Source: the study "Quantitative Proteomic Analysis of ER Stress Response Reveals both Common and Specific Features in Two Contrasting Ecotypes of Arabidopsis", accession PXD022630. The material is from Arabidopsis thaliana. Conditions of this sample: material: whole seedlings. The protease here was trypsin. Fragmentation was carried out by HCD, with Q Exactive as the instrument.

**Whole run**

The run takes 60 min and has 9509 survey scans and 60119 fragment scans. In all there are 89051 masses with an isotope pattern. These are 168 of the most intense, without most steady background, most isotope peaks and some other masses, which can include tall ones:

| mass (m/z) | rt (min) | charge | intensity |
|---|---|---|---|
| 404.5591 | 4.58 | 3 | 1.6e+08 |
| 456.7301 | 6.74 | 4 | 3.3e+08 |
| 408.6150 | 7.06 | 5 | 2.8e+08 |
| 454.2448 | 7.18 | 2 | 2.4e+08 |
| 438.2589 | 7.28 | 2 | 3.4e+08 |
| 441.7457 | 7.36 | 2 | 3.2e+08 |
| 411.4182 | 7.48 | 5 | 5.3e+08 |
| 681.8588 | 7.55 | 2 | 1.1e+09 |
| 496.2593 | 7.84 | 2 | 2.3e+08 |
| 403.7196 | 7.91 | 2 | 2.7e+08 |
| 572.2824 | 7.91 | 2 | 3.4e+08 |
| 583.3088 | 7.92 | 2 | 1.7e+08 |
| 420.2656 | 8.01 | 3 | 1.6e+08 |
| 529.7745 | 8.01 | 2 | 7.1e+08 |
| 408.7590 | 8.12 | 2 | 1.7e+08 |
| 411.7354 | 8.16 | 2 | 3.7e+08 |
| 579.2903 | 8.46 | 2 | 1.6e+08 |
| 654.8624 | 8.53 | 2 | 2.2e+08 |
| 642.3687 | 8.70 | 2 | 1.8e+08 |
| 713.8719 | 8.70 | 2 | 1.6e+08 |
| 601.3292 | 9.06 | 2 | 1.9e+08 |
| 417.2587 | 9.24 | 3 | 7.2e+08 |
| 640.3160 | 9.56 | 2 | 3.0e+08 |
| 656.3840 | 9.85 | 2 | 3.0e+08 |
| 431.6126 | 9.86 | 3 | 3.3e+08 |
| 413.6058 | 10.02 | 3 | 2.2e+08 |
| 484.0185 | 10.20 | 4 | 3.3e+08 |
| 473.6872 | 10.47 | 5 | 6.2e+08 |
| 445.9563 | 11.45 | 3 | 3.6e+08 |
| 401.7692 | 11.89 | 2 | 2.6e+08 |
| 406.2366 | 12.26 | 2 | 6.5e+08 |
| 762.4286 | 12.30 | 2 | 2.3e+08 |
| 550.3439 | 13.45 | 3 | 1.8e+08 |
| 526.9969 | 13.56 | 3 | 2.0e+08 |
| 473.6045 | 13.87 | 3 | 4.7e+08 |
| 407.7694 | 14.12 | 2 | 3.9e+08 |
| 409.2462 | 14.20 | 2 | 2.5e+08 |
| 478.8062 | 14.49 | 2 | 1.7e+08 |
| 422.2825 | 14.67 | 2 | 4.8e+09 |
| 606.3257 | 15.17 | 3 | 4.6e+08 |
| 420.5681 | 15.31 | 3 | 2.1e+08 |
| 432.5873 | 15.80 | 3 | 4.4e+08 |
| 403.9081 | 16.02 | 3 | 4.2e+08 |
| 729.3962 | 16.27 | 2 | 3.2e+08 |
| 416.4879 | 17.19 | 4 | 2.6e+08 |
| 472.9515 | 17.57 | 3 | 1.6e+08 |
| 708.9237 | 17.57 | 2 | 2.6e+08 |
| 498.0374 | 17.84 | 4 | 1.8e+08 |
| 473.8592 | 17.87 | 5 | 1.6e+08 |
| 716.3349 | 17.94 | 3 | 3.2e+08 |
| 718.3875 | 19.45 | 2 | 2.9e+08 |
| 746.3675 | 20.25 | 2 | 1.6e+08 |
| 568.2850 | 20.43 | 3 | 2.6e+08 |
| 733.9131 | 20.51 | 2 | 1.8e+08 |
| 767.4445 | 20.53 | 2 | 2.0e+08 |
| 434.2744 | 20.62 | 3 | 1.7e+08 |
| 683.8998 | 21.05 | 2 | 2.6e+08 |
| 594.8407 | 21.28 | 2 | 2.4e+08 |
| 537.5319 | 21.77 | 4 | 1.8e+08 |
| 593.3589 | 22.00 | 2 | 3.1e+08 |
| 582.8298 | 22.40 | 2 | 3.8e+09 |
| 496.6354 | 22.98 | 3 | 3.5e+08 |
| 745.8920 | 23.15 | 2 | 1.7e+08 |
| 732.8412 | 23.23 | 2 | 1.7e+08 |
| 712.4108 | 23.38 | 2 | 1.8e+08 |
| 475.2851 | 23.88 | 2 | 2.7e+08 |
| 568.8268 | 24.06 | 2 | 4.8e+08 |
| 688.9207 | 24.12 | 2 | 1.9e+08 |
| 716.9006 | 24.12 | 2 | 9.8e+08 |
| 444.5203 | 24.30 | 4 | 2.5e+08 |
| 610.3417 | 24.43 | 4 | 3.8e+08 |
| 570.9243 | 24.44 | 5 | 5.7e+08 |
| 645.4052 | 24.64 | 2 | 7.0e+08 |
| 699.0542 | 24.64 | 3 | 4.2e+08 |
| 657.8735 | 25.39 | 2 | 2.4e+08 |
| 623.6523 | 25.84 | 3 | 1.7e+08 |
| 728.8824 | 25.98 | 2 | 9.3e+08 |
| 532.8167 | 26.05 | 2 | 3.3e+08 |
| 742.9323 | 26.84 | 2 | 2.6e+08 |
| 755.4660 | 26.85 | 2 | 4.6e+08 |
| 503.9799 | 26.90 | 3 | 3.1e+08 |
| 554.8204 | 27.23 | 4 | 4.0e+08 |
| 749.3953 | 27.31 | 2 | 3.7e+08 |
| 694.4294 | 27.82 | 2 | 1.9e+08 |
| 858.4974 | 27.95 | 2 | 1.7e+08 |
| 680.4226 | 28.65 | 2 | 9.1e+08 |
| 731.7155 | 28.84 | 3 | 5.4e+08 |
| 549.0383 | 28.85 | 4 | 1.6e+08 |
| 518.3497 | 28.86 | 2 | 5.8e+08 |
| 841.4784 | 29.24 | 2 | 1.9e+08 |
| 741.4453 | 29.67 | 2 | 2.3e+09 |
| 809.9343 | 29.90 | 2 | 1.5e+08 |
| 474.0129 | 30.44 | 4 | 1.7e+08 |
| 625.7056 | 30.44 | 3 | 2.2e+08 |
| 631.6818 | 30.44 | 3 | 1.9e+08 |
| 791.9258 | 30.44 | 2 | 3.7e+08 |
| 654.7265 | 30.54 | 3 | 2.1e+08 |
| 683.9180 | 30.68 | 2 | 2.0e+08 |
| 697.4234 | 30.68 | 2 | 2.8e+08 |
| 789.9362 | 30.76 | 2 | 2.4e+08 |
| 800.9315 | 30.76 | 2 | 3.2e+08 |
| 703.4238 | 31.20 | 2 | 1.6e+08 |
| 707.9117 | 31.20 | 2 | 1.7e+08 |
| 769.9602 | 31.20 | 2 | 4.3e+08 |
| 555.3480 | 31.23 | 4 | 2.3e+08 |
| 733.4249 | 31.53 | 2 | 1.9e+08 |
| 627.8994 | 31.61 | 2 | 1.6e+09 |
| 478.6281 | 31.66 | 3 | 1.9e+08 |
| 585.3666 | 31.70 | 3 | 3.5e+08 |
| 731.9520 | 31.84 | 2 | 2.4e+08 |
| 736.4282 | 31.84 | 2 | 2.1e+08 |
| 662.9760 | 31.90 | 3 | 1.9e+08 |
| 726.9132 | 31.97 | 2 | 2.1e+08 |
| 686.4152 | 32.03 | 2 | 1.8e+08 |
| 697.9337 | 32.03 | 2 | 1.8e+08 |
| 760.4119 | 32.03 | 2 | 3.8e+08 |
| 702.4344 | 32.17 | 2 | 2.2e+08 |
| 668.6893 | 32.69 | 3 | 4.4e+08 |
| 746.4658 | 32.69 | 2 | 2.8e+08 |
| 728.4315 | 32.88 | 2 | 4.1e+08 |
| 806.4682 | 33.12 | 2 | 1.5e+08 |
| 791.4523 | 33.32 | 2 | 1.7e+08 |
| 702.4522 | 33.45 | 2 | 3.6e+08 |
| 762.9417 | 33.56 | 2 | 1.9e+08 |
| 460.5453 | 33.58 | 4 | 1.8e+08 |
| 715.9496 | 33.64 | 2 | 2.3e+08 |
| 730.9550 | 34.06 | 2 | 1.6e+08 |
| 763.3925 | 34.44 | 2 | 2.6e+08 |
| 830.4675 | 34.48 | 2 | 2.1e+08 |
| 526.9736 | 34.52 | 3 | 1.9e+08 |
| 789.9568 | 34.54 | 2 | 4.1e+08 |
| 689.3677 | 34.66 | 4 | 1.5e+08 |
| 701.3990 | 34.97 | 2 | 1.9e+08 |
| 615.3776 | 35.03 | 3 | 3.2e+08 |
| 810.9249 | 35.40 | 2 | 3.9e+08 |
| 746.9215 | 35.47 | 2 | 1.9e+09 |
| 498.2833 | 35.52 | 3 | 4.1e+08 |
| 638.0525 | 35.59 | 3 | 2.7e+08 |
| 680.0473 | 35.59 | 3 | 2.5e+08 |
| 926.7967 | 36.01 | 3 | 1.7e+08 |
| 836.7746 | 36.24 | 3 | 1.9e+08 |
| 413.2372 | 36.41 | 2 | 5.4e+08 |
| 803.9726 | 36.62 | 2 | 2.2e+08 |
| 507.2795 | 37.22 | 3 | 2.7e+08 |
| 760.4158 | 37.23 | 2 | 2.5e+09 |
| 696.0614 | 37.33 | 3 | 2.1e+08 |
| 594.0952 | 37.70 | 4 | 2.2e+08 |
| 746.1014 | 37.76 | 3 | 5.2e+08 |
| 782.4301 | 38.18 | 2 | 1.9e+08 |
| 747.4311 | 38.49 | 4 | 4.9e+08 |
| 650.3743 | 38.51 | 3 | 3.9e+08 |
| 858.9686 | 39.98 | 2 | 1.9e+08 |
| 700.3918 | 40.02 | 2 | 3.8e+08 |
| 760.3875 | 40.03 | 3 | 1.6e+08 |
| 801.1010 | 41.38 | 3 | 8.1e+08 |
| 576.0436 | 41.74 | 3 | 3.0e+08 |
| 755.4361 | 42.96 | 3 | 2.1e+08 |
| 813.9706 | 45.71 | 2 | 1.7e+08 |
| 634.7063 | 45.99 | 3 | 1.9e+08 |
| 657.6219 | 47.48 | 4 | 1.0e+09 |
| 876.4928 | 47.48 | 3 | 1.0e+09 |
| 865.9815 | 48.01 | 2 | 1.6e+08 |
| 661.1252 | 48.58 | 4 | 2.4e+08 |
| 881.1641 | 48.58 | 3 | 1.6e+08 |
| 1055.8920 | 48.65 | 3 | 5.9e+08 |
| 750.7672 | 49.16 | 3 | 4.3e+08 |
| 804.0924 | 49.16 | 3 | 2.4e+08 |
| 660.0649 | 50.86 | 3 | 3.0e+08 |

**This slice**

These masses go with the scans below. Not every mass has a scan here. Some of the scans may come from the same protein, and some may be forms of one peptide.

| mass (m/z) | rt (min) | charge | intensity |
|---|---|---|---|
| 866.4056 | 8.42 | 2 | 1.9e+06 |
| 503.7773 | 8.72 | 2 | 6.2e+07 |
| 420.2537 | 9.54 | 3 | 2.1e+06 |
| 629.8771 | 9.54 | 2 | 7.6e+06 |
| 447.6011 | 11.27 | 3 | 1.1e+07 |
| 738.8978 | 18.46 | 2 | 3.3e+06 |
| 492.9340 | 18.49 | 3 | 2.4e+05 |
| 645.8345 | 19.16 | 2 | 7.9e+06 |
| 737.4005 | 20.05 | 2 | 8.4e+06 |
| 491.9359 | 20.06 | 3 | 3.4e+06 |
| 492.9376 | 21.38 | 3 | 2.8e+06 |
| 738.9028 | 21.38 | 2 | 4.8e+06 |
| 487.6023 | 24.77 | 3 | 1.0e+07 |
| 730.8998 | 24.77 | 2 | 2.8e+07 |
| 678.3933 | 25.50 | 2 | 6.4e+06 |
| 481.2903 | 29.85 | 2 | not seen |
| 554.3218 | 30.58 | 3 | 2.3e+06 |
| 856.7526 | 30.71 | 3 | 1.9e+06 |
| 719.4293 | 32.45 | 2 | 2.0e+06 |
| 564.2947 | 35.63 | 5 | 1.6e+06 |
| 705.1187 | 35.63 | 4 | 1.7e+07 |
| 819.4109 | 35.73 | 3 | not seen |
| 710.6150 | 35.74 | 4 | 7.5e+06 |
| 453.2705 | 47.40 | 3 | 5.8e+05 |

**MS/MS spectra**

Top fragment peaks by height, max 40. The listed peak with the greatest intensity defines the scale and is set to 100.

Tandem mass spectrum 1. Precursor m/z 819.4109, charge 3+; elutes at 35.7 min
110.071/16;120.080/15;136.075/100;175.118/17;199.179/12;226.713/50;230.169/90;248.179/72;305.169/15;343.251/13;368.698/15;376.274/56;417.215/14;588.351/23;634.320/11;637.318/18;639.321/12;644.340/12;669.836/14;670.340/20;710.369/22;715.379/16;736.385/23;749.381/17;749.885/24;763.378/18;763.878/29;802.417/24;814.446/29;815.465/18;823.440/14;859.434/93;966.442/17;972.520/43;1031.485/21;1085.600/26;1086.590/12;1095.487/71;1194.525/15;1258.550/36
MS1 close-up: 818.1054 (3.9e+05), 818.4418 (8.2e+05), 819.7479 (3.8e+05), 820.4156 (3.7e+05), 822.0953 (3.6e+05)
Assigned peaks: y1 (175.118) | y3 (417.215) | y5 (644.340) | y6 (715.379) | y7 (802.417) | y8 (859.434) | y9 (972.520) | y10 (1085.600) | b3 (637.318) | b4 (736.385) | b6 (966.442) | b7 (1095.487) | b8 (1258.550) | b7-CH4SO (1031.485) | immonium Y (136.075) | tag ion (230.169) | y10 M+1 (1086.590)
Likeliest peptide: [TMT6plex]-M[Oxidation]M[Oxidation]IVDDEYIIIGSANINQR
Match confidence: high, 99%
Probably co-isolated: [TMT6plex]-DFFALPPEDK[TMT6plex] (2+), giving y1 (376.274) | b3 (639.321) | b4 (710.369) | y5 (814.446) | b5 (823.440)

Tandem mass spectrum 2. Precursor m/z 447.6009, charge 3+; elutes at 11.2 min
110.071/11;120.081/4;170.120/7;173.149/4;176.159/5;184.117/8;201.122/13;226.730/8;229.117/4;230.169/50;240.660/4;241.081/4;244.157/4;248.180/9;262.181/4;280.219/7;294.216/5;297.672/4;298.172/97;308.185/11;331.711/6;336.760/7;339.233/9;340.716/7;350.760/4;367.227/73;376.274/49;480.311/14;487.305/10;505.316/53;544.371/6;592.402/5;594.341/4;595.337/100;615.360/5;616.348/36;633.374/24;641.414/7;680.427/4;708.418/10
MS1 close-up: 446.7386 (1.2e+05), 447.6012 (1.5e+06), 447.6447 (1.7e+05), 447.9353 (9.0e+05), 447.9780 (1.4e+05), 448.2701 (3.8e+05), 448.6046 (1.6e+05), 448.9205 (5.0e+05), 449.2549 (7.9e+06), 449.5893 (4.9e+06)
Assigned peaks: y1 (376.274) | y2 (505.316) | y3 (633.374) | b1 (367.227) | b1(2+) (184.117) | b2 (480.311) | b2(2+) (240.660) | b3 (595.337) | b3(2+) (298.172) | b4 (708.418) | y2-H2O (487.305) | y2-H2O(2+) (244.157) | y3-H2O (615.360) | y3-NH3 (616.348) | y3-H2O(2+) (308.185) | a1 (339.233) | a4 (680.427) | internal ID-CO (201.122) | internal ID (229.117) | immonium H (110.071) | tag ion (230.169)
Likeliest peptide: [TMT6plex]-HIDIQEK[TMT6plex]
Match confidence: high, 99%

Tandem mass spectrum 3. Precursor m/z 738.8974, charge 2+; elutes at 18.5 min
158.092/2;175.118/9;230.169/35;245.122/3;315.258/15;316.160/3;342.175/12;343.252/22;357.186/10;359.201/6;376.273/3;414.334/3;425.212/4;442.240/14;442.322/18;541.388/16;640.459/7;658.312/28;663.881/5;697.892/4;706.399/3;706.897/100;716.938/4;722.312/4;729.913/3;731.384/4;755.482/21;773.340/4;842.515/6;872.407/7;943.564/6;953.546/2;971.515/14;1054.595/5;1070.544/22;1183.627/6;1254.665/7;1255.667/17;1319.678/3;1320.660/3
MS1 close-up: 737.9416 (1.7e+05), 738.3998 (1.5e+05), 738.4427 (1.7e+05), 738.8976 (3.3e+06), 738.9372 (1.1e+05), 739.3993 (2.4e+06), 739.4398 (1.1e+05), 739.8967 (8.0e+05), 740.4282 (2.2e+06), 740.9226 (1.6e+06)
Assigned peaks: y1 (175.118) | y3 (359.201) | y6 (722.312) | b1 (343.252) | b2 (442.322) | b3 (541.388) | b4 (640.459) | b5 (755.482) | b6 (842.515) | y1-NH3 (158.092) | y2-NH3 (245.122) | y3-NH3 (342.175) | y4-CH4SO (442.240) | y6-CH4SO (658.312) | y7-CH4SO (773.340) | y8-CH4SO (872.407) | y10-CH4SO (1070.544) | b7-H2O (953.546) | b8-CH4SO (1054.595) | a1 (315.258) | precursor-CH4SO(2+) (706.897) | tag ion (230.169)
Likeliest peptide: [TMT6plex]-IVVVDSEM[Oxidation]PSR
Match confidence: high, 99%

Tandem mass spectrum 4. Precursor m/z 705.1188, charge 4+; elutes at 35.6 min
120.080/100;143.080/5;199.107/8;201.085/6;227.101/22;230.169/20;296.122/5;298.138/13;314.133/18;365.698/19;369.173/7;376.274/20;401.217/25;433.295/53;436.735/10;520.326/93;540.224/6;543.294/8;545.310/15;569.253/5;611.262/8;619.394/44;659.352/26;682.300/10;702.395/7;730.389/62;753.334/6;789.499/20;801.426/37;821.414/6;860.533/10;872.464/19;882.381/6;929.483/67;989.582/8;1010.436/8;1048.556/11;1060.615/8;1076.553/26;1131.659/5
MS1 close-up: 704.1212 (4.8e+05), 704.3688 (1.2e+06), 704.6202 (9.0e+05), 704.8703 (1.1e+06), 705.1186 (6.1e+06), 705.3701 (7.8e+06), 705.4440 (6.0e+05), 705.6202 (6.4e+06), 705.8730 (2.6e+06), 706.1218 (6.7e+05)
Assigned peaks: y1 (376.274) | y2 (433.295) | y3 (520.326) | y4 (619.394) | y6 (789.499) | y7 (860.533) | y8 (989.582) | y9 (1060.615) | y10 (1131.659) | b3 (545.310) | b5 (659.352) | b6 (730.389) | b7 (801.426) | b8 (872.464) | b9 (929.483) | b10 (1076.553) | a6 (702.395) | a10 (1048.556) | internal AA (143.080) | internal PE-CO (199.107) | internal EA (201.085) | internal PE (227.101) | internal PES-H2O (296.122) | internal PEA (298.138) | internal PES (314.133) | internal PEAA (369.173) | internal PESPE (540.224) | internal PEAAAE (569.253) | internal PESPEA (611.262) | immonium F (120.080) | tag ion (230.169)
Likeliest peptide: [TMT6plex]-SIDGGAAAGFPESPEAAAEAGLVSGK[TMT6plex]
Match confidence: high, 99%

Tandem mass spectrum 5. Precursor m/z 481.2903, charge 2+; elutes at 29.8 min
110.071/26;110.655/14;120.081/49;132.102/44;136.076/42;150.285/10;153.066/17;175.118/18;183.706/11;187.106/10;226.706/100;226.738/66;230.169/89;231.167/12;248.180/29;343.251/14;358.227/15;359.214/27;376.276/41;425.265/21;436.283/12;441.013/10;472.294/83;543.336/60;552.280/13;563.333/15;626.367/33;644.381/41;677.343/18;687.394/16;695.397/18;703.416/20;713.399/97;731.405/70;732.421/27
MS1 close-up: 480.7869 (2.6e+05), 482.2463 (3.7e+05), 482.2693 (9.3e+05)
Assigned peaks: y1 (132.102) | y2 (231.167) | b1 (359.214) | b2 (472.294) | b3 (543.336) | b4 (644.381) | b5 (731.405) | b4-H2O (626.367) | b5-H2O (713.399) | a5 (703.416) | tag ion (230.169) | b5 M+1 (732.421)
Likeliest peptide: [TMT6plex]-ELATSVI
Match confidence: high, 99%

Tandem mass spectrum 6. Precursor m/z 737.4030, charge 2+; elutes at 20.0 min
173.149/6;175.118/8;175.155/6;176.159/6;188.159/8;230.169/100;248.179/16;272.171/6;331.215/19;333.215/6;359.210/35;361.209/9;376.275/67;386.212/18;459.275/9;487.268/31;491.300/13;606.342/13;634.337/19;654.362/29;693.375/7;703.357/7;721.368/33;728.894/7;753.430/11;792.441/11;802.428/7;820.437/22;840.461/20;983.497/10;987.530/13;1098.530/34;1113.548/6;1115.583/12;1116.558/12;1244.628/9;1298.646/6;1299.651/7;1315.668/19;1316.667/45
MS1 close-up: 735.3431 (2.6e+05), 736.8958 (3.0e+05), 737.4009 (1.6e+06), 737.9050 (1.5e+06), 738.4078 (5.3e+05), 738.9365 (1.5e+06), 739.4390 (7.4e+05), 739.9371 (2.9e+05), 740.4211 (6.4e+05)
Assigned peaks: y1 (376.275) | y2 (491.300) | y3 (654.362) | y4 (753.430) | y5 (840.461) | y6 (987.530) | y7 (1115.583) | b1 (359.210) | b2 (487.268) | b3 (634.337) | b4 (721.368) | b5 (820.437) | b6 (983.497) | b7 (1098.530) | b4-H2O (703.357) | b5-H2O (802.428) | a1 (331.215) | a2 (459.275) | a3 (606.342) | a4 (693.375) | a5 (792.441) | tag ion (230.169)
Likeliest peptide: [TMT6plex]-EQFSVYDK[TMT6plex]
Match confidence: high, 99%

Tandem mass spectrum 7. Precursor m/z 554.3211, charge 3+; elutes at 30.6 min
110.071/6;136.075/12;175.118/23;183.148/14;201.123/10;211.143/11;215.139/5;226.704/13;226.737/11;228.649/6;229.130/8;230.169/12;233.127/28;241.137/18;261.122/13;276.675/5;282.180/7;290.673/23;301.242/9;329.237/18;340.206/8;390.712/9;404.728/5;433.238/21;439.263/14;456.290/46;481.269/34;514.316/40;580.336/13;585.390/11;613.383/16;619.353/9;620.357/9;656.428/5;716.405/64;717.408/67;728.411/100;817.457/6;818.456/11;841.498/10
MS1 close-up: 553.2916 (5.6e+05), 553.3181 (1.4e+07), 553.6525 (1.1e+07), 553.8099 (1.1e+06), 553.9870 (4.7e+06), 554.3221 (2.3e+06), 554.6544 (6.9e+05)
Assigned peaks: y1 (175.118) | y4 (456.290) | y4(2+) (228.649) | y5 (619.353) | y6 (716.405) | y7 (817.457) | b1 (329.237) | b3 (514.316) | b4 (613.383) | b5 (728.411) | b6 (841.498) | y2-NH3 (229.130) | y4-NH3 (439.263) | a1 (301.242) | a4 (585.390) | internal PI-CO (183.148) | internal PI (211.143) | internal IT (215.139) | internal PY-CO (233.127) | internal PY (261.122) | internal PIA (282.180) | immonium Y (136.075) | tag ion (230.169) | y5 M+1 (620.357) | y6 M+1 (717.408) | y7 M+1 (818.456)
Likeliest peptide: [TMT6plex]-VQGVDITPYPIAR selected as M+3
Match confidence: high, 99%

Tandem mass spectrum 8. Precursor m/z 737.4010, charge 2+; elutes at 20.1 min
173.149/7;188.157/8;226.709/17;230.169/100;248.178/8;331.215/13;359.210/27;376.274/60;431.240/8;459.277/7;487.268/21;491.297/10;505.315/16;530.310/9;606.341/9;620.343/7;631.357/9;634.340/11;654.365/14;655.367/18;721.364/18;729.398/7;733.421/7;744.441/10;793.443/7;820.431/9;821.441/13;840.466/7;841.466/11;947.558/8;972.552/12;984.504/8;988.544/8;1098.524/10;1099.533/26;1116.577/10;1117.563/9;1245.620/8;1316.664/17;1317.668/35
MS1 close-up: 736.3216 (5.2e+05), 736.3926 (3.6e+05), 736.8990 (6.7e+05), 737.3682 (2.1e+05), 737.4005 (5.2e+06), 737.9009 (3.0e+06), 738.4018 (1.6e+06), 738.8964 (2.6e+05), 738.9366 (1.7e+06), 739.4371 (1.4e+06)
The same precursor as scan 6 and at about the same time. Shared peaks include scan 6's b3, b4, b5, b7, y1, y2, y3 and y5.
Assigned peaks: y1 (376.274) | y2 (491.297) | y3 (654.365) | y5 (840.466) | b1 (359.210) | b2 (487.268) | b3 (634.340) | b4 (721.364) | b5 (820.431) | b7 (1098.524) | a1 (331.215) | a2 (459.277) | a3 (606.341) | tag ion (230.169)
Likeliest peptide: [TMT6plex]-EQFSVYDK[TMT6plex]
Match confidence: high, 99%

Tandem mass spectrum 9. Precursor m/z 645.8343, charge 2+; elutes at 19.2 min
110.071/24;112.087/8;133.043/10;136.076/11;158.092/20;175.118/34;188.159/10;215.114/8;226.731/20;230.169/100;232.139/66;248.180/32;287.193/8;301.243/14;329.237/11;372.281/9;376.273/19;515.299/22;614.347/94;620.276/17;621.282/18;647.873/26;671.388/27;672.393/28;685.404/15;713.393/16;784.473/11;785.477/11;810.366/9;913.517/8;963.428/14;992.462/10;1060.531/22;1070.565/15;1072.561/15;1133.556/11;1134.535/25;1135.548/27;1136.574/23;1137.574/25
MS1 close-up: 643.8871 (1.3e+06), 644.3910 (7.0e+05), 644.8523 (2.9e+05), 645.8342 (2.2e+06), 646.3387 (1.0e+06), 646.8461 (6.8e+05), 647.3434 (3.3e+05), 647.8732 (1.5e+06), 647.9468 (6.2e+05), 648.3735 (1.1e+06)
Assigned peaks: y1 (175.118) | y2 (232.139) | y5 (620.276) | b1 (329.237) | b5 (671.388) | b6 (784.473) | y1-NH3 (158.092) | y2-NH3 (215.114) | a1 (301.243) | immonium R-NH3 (112.087) | immonium C(cam) (133.043) | tag ion (230.169)
Likeliest peptide: [TMT6plex]-VGGIDLC[Carbamidomethyl]DGR
Match confidence: high, 98%

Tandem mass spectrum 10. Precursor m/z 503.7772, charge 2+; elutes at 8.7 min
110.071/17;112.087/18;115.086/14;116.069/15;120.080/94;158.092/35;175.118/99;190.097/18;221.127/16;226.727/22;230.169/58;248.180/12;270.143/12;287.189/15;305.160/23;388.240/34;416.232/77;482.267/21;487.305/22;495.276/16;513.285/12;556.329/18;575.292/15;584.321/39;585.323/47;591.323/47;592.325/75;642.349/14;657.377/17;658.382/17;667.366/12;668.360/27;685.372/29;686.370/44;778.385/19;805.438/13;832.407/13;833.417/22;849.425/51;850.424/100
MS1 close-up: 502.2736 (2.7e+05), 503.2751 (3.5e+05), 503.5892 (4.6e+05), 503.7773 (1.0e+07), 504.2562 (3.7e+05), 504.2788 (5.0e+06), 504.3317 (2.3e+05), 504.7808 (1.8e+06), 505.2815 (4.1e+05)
Assigned peaks: y1 (175.118) | y5 (591.323) | b1 (287.189) | b2 (416.232) | b3 (513.285) | b4 (584.321) | b5 (685.372) | y1-NH3 (158.092) | y2-NH3 (305.160) | a2 (388.240) | a4 (556.329) | a5 (657.377) | internal PAT (270.143) | immonium R-NH3 (112.087) | immonium F (120.080) | tag ion (230.169)
Likeliest peptide: [TMT6plex]-GEPATFR
Match confidence: high, 99%

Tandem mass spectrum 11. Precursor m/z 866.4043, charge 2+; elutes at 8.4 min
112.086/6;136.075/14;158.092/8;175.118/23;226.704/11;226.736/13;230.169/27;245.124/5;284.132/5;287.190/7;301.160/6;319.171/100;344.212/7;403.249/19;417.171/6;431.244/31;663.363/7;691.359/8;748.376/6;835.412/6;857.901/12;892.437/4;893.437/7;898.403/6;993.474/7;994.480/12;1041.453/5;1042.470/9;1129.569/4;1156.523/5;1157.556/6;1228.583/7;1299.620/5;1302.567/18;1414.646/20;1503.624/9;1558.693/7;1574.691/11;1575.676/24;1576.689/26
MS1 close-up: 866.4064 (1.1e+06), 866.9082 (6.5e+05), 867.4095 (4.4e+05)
Assigned peaks: y1 (175.118) | y3 (319.171) | y11 (1041.453) | b1 (287.190) | b2 (344.212) | b3 (431.244) | b5 (691.359) | b6 (748.376) | b7 (835.412) | b8 (892.437) | b9 (993.474) | y1-NH3 (158.092) | y2-NH3 (245.124) | y3-H2O (301.160) | y4-NH3 (417.171) | a3 (403.249) | a5 (663.363) | precursor-NH3(2+) (857.901) | immonium R-NH3 (112.086) | immonium Y (136.075) | tag ion (230.169)
Likeliest peptide: [TMT6plex]-GGSPYGSGTYAADGSR
Match confidence: high, 99%

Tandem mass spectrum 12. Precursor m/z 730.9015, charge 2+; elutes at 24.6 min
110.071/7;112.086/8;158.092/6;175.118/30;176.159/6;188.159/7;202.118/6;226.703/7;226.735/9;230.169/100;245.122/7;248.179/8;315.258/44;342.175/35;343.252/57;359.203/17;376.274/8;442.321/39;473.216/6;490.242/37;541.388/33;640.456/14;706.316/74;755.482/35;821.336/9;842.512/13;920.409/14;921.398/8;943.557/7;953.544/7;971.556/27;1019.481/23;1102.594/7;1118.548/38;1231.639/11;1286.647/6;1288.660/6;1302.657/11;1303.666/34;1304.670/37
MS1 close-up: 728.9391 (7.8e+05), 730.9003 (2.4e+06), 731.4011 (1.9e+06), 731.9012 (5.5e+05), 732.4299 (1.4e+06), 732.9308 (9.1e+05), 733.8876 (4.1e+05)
Against scan 3, the neutral mass is about 15.99 Da lighter. The peaks in common include scan 3's b1, b2, b3, b4, b5, b6, y1 and y3. Moved by the same mass: that scan's y6 to 706.316.
Assigned peaks: y1 (175.118) | y3 (359.203) | y4 (490.242) | y6 (706.316) | y7 (821.336) | y8 (920.409) | y9 (1019.481) | y10 (1118.548) | b1 (343.252) | b2 (442.321) | b3 (541.388) | b4 (640.456) | b5 (755.482) | b6 (842.512) | b7 (971.556) | b8 (1102.594) | y1-NH3 (158.092) | y2-NH3 (245.122) | y3-NH3 (342.175) | y4-NH3 (473.216) | b7-H2O (953.544) | a1 (315.258) | a7 (943.557) | immonium R-NH3 (112.086) | tag ion (230.169) | y8 M+1 (921.398)
Likeliest peptide: [TMT6plex]-IVVVDSEMPSR
Match confidence: high, 99%

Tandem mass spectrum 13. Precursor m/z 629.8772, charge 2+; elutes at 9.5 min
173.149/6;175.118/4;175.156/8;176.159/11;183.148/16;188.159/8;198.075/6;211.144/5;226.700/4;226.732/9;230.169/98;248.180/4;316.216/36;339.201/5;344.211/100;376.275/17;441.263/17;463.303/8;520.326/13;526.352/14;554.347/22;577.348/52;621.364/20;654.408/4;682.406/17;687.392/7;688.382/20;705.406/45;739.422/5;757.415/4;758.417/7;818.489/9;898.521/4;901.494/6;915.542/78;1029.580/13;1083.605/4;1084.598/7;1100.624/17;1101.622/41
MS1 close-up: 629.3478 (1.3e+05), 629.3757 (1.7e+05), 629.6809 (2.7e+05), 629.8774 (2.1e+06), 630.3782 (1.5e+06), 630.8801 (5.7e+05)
Assigned peaks: y1 (376.275) | y2 (463.303) | y3 (520.326) | y4 (577.348) | y5 (705.406) | y6 (818.489) | y7 (915.542) | b1 (344.211) | b2 (441.263) | b3 (554.347) | b4 (682.406) | b5 (739.422) | y5-H2O (687.392) | y5-NH3 (688.382) | y7-NH3 (898.521) | a1 (316.216) | a3 (526.352) | a4 (654.408) | precursor-NH3(2+) (621.364) | internal PI-CO (183.148) | internal PI (211.144) | internal PIQ (339.201) | tag ion (230.169)
Likeliest peptide: [TMT6plex]-NPIQGGSK[TMT6plex]
Match confidence: high, 99%

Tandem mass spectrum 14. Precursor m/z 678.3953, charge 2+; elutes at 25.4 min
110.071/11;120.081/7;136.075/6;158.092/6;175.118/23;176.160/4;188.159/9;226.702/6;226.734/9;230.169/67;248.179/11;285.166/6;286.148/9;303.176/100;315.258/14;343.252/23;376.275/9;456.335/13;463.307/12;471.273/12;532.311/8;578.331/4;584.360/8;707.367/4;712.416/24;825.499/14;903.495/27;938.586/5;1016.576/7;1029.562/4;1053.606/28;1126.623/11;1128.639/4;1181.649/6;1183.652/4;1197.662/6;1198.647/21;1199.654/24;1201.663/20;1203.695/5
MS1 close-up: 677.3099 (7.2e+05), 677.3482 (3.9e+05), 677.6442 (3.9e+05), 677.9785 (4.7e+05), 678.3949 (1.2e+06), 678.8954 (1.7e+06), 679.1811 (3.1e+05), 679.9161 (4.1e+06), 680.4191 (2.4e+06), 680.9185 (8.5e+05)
Assigned peaks: y1 (175.118) | y2 (303.176) | y9 (1029.562) | b3 (471.273) | b4 (584.360) | b5 (712.416) | b6 (825.499) | b7 (938.586) | b8 (1053.606) | y1-NH3 (158.092) | y2-H2O (285.166) | y2-NH3 (286.148) | tag ion (230.169)
Likeliest peptide: [TMT6plex]-PGSLQLLDQR
Match confidence: high, 99%

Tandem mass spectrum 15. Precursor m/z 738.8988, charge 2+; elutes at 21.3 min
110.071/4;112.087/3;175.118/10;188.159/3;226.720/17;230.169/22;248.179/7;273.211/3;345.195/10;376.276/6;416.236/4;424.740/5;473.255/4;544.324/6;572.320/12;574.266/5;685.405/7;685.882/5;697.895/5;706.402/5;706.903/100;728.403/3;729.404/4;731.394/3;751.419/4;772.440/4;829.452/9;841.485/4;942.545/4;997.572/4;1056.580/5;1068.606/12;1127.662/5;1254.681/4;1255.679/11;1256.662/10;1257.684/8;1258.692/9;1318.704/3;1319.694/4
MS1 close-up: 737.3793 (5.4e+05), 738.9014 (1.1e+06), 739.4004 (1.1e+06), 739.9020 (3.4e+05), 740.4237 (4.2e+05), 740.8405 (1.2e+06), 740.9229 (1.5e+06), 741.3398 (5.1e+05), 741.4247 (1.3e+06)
Assigned peaks: y1 (175.118) | b1 (345.195) | b2 (416.236) | b3 (473.255) | b4 (572.320) | b5 (685.405) | b6 (772.440) | b7 (829.452) | b8 (942.545) | b9 (1056.580) | y7-CH4SO (728.403) | y8-CH4SO (841.485) | y10-CH4SO (997.572) | y11-CH4SO (1068.606) | a4 (544.324) | precursor-CH4SO(2+) (706.903) | immonium R-NH3 (112.087) | tag ion (230.169)
Likeliest peptide: [TMT6plex]-DAGVISGLNVM[Oxidation]R
Match confidence: fairly high, 90%

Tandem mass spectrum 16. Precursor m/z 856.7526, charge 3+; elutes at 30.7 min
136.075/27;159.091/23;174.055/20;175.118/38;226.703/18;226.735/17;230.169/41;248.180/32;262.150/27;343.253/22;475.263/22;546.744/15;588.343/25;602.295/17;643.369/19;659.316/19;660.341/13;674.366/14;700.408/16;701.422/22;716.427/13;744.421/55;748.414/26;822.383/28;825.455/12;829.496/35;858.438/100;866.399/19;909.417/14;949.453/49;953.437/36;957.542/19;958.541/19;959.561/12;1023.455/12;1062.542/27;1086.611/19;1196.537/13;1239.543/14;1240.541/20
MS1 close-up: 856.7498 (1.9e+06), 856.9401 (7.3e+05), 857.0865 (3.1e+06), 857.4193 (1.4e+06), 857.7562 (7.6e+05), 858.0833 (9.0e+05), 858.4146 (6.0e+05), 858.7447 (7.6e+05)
Assigned peaks: y1 (175.118) | y2 (262.150) | y4 (475.263) | y5 (588.343) | y6 (701.422) | y7 (829.496) | y8 (957.542) | b3 (602.295) | b4 (659.316) | b5 (822.383) | b6 (909.417) | b7 (1023.455) | b9 (1239.543) | immonium Y (136.075) | tag ion (230.169) | y8 M+1 (958.541) | b9 M+1 (1240.541)
Likeliest peptide: [TMT6plex]-EQDGYSNSEMLQQQILNVSR
Match confidence: high, 99%

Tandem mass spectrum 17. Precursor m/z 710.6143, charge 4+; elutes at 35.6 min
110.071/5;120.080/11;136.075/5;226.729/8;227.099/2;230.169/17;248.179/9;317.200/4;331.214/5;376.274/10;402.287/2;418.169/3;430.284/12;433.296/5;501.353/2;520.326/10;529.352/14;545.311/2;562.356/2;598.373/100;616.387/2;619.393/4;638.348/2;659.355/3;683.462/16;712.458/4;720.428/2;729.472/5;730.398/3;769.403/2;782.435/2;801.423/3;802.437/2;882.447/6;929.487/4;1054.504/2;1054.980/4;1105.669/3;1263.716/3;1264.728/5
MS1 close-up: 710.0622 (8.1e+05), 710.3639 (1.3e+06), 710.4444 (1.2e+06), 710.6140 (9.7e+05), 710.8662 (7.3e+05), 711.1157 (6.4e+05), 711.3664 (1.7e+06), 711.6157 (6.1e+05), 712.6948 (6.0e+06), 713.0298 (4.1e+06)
Relative to scan 4, the neutral mass is about 21.98 Da heavier. The peaks in common include that scan's b5, b6, b7, b9, y1, y2, y3 and y4.
Assigned peaks: y1 (376.274) | y2 (433.296) | y3 (520.326) | y4 (619.393) | y14(2+) (769.403) | y16(2+) (882.447) | b1 (317.200) | b2 (430.284) | b3 (545.311) | b5 (659.355) | b6 (730.398) | b7 (801.423) | b9 (929.487) | a2 (402.287) | immonium F (120.080) | tag ion (230.169) | b7 M+1 (802.437)
Likeliest peptide: [TMT6plex]-SIDGGAAAGFPESPEAAAEAGLVSGK[TMT6plex] + a sodium ion in place of a proton (+21.982 Da) (site open)
Match confidence: fairly high, 90%

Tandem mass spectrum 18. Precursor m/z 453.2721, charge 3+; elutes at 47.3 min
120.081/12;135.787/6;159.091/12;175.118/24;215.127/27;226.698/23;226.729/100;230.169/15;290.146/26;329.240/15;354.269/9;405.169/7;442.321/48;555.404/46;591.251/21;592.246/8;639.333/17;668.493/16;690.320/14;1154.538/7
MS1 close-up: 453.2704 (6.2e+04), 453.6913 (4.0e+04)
Assigned peaks: y1 (175.118) | y2 (290.146) | y3 (405.169) | y4 (591.251) | y5 (690.320) | b1 (329.240) | b2 (442.321) | b3 (555.404) | b4 (668.493) | immonium W (159.091) | tag ion (230.169) | y4 M+1 (592.246)
Likeliest peptide: [TMT6plex]-VLLLVWDDR
Match confidence: medium, 80%
Could also be: [TMT6plex]-VILLVWDDR - very low, 20%

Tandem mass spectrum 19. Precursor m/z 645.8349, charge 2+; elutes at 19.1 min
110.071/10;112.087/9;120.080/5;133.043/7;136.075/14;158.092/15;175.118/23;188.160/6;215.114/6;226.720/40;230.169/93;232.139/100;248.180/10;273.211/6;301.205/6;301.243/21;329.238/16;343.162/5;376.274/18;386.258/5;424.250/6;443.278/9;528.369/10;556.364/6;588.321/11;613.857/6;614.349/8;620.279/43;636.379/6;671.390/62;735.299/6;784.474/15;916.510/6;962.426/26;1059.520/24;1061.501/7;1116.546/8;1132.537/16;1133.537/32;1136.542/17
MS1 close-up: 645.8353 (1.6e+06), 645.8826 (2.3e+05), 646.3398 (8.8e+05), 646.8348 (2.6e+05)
Same precursor as scan 9 and at about the same time. The peaks in common include scan 9's b1, b5, b6, y1, y2 and y5.
Assigned peaks: y1 (175.118) | y2 (232.139) | y5 (620.279) | y6 (735.299) | y9 (962.426) | b1 (329.238) | b2 (386.258) | b3 (443.278) | b4 (556.364) | b5 (671.390) | b6 (784.474) | b8 (1059.520) | b9 (1116.546) | y1-NH3 (158.092) | y2-NH3 (215.114) | a1 (301.243) | a4 (528.369) | internal GGID (343.162) | immonium R-NH3 (112.087) | immonium C(cam) (133.043) | tag ion (230.169)
Likeliest peptide: [TMT6plex]-VGGIDLC[Carbamidomethyl]DGR
Match confidence: high, 98%

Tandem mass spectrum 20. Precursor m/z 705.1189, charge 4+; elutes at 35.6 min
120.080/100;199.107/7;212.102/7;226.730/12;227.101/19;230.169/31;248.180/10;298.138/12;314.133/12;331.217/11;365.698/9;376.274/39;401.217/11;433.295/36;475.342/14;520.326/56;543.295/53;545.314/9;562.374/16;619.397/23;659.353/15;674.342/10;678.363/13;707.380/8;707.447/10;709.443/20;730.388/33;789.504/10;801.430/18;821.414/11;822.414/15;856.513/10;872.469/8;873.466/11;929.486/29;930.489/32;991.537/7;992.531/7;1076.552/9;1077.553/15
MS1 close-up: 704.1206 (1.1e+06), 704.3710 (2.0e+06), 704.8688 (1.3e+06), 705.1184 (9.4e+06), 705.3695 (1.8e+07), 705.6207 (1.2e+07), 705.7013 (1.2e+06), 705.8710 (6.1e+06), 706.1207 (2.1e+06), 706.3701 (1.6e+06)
Same precursor as scan 4 and at about the same time. The peaks in common include that scan's b8, b9, b10, y1, y2, y3, y4 and y6.
Assigned peaks: y1 (376.274) | y2 (433.295) | y3 (520.326) | y4 (619.397) | y6 (789.504) | b3 (545.314) | b5 (659.353) | b6 (730.388) | b7 (801.430) | b8 (872.469) | b9 (929.486) | b10 (1076.552) | internal PE-CO (199.107) | internal PE (227.101) | internal PEA (298.138) | internal PES (314.133) | immonium F (120.080) | tag ion (230.169) | b9 M+1 (930.489)
Likeliest peptide: [TMT6plex]-SIDGGAAAGFPESPEAAAEAGLVSGK[TMT6plex]
Match confidence: fairly high, 90%

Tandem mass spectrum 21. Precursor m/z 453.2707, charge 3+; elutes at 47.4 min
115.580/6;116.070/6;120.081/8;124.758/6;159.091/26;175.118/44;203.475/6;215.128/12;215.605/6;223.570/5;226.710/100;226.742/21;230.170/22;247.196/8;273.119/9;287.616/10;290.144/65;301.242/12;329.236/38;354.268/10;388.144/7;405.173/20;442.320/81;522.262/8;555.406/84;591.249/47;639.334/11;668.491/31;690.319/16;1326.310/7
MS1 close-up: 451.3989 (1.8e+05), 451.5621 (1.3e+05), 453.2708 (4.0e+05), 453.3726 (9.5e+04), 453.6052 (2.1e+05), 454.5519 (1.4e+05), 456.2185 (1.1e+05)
Assigned peaks: y1 (175.118) | y2 (290.144) | y3 (405.173) | y4 (591.249) | y5 (690.319) | b1 (329.236) | b2 (442.320) | b3 (555.406) | b4 (668.491) | y2-NH3 (273.119) | y3-NH3 (388.144) | y4-NH3(2+) (287.616) | a1 (301.242) | immonium W (159.091) | tag ion (230.170)
Likeliest peptide: [TMT6plex]-VLLLVWDDR
Match confidence: medium, 80%
Could also be: [TMT6plex]-VILLVWDDR - very low, 20%

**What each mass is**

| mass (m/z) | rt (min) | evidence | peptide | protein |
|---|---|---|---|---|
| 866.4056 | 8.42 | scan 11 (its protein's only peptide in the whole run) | [TMT6plex]-GGSPYGSGTYAADGSR | At5g58800 (rests on one peptide) |
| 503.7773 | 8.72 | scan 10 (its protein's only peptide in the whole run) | [TMT6plex]-GEPATFR | MD-2-related lipid recognition domain-containing protein / ML domain-containing protein (F4J7G5) (rests on one peptide) |
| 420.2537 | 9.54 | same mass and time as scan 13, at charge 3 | [TMT6plex]-NPIQGGSK[TMT6plex] | PLDALPHA1 |
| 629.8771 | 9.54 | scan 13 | [TMT6plex]-NPIQGGSK[TMT6plex] | PLDALPHA1 |
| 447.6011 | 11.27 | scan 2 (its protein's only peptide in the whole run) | [TMT6plex]-HIDIQEK[TMT6plex] | ACX2 (rests on one peptide) |
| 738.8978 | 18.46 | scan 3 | [TMT6plex]-IVVVDSEM[Oxidation]PSR | PLDALPHA1 |
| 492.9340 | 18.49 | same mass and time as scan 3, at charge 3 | [TMT6plex]-IVVVDSEM[Oxidation]PSR | PLDALPHA1 |
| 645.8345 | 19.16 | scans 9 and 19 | [TMT6plex]-VGGIDLC[Carbamidomethyl]DGR | PLDALPHA1 (or a close relative) |
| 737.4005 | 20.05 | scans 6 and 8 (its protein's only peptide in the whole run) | [TMT6plex]-EQFSVYDK[TMT6plex] | CML10 (rests on one peptide) |
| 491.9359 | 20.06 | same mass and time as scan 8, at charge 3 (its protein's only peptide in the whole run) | [TMT6plex]-EQFSVYDK[TMT6plex] | CML10 (rests on one peptide) |
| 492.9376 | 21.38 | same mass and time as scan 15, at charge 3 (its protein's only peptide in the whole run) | [TMT6plex]-DAGVISGLNVM[Oxidation]R | HSP70-4 (rests on one peptide) |
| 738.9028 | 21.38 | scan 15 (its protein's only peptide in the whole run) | [TMT6plex]-DAGVISGLNVM[Oxidation]R | HSP70-4 (rests on one peptide) |
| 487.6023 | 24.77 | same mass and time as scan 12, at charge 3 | [TMT6plex]-IVVVDSEMPSR | PLDALPHA1 |
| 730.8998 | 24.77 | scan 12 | [TMT6plex]-IVVVDSEMPSR | PLDALPHA1 |
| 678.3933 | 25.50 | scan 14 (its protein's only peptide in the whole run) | [TMT6plex]-PGSLQLLDQR | Methylthioribose-1-phosphate isomerase (A0A178VTR7) (rests on one peptide) |
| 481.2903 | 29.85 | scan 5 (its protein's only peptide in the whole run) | [TMT6plex]-ELATSVI | At5g08180 (rests on one peptide) |
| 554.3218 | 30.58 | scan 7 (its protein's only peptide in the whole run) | [TMT6plex]-VQGVDITPYPIAR selected as M+3 | MD-2-related lipid recognition domain-containing protein / ML domain-containing protein (F4J7G5) (rests on one peptide) |
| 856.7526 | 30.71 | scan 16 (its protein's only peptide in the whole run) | [TMT6plex]-EQDGYSNSEMLQQQILNVSR | DUF7725 domain-containing protein (A0A178UAS7) (rests on one peptide) |
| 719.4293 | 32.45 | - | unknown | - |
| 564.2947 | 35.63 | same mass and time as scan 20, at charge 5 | [TMT6plex]-SIDGGAAAGFPESPEAAAEAGLVSGK[TMT6plex] | PLDALPHA1 |
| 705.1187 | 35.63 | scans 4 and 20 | [TMT6plex]-SIDGGAAAGFPESPEAAAEAGLVSGK[TMT6plex] | PLDALPHA1 |
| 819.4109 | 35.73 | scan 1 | [TMT6plex]-M[Oxidation]M[Oxidation]IVDDEYIIIGSANINQR | PLDALPHA1 (or a close relative) |
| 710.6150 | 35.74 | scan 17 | [TMT6plex]-SIDGGAAAGFPESPEAAAEAGLVSGK[TMT6plex] + a sodium ion in place of a proton (+21.982 Da) (site open) | PLDALPHA1 |
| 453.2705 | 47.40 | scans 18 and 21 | [TMT6plex]-VLLLVWDDR (I or L uncertain) | PLDALPHA1 (or a close relative) |

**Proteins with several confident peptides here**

- Scans 1, 3, 4, 9, 12, 13, 17, 18, 19, 20 and 21: 6 peptides of Phospholipase D alpha 1 (PLDALPHA1, Q38882). These scans cover residues 134-141, 268-276, 335-345, 357-366, 469-494 and 664-682 of its 810 residues. 3 of the peptides could also come from a close relative.
- Scans 7 and 10: 2 peptides of MD-2-related lipid recognition domain-containing protein / ML domain-containing protein (At3g11780, F4J7G5). These scans cover residues 40-59 of its 171 residues.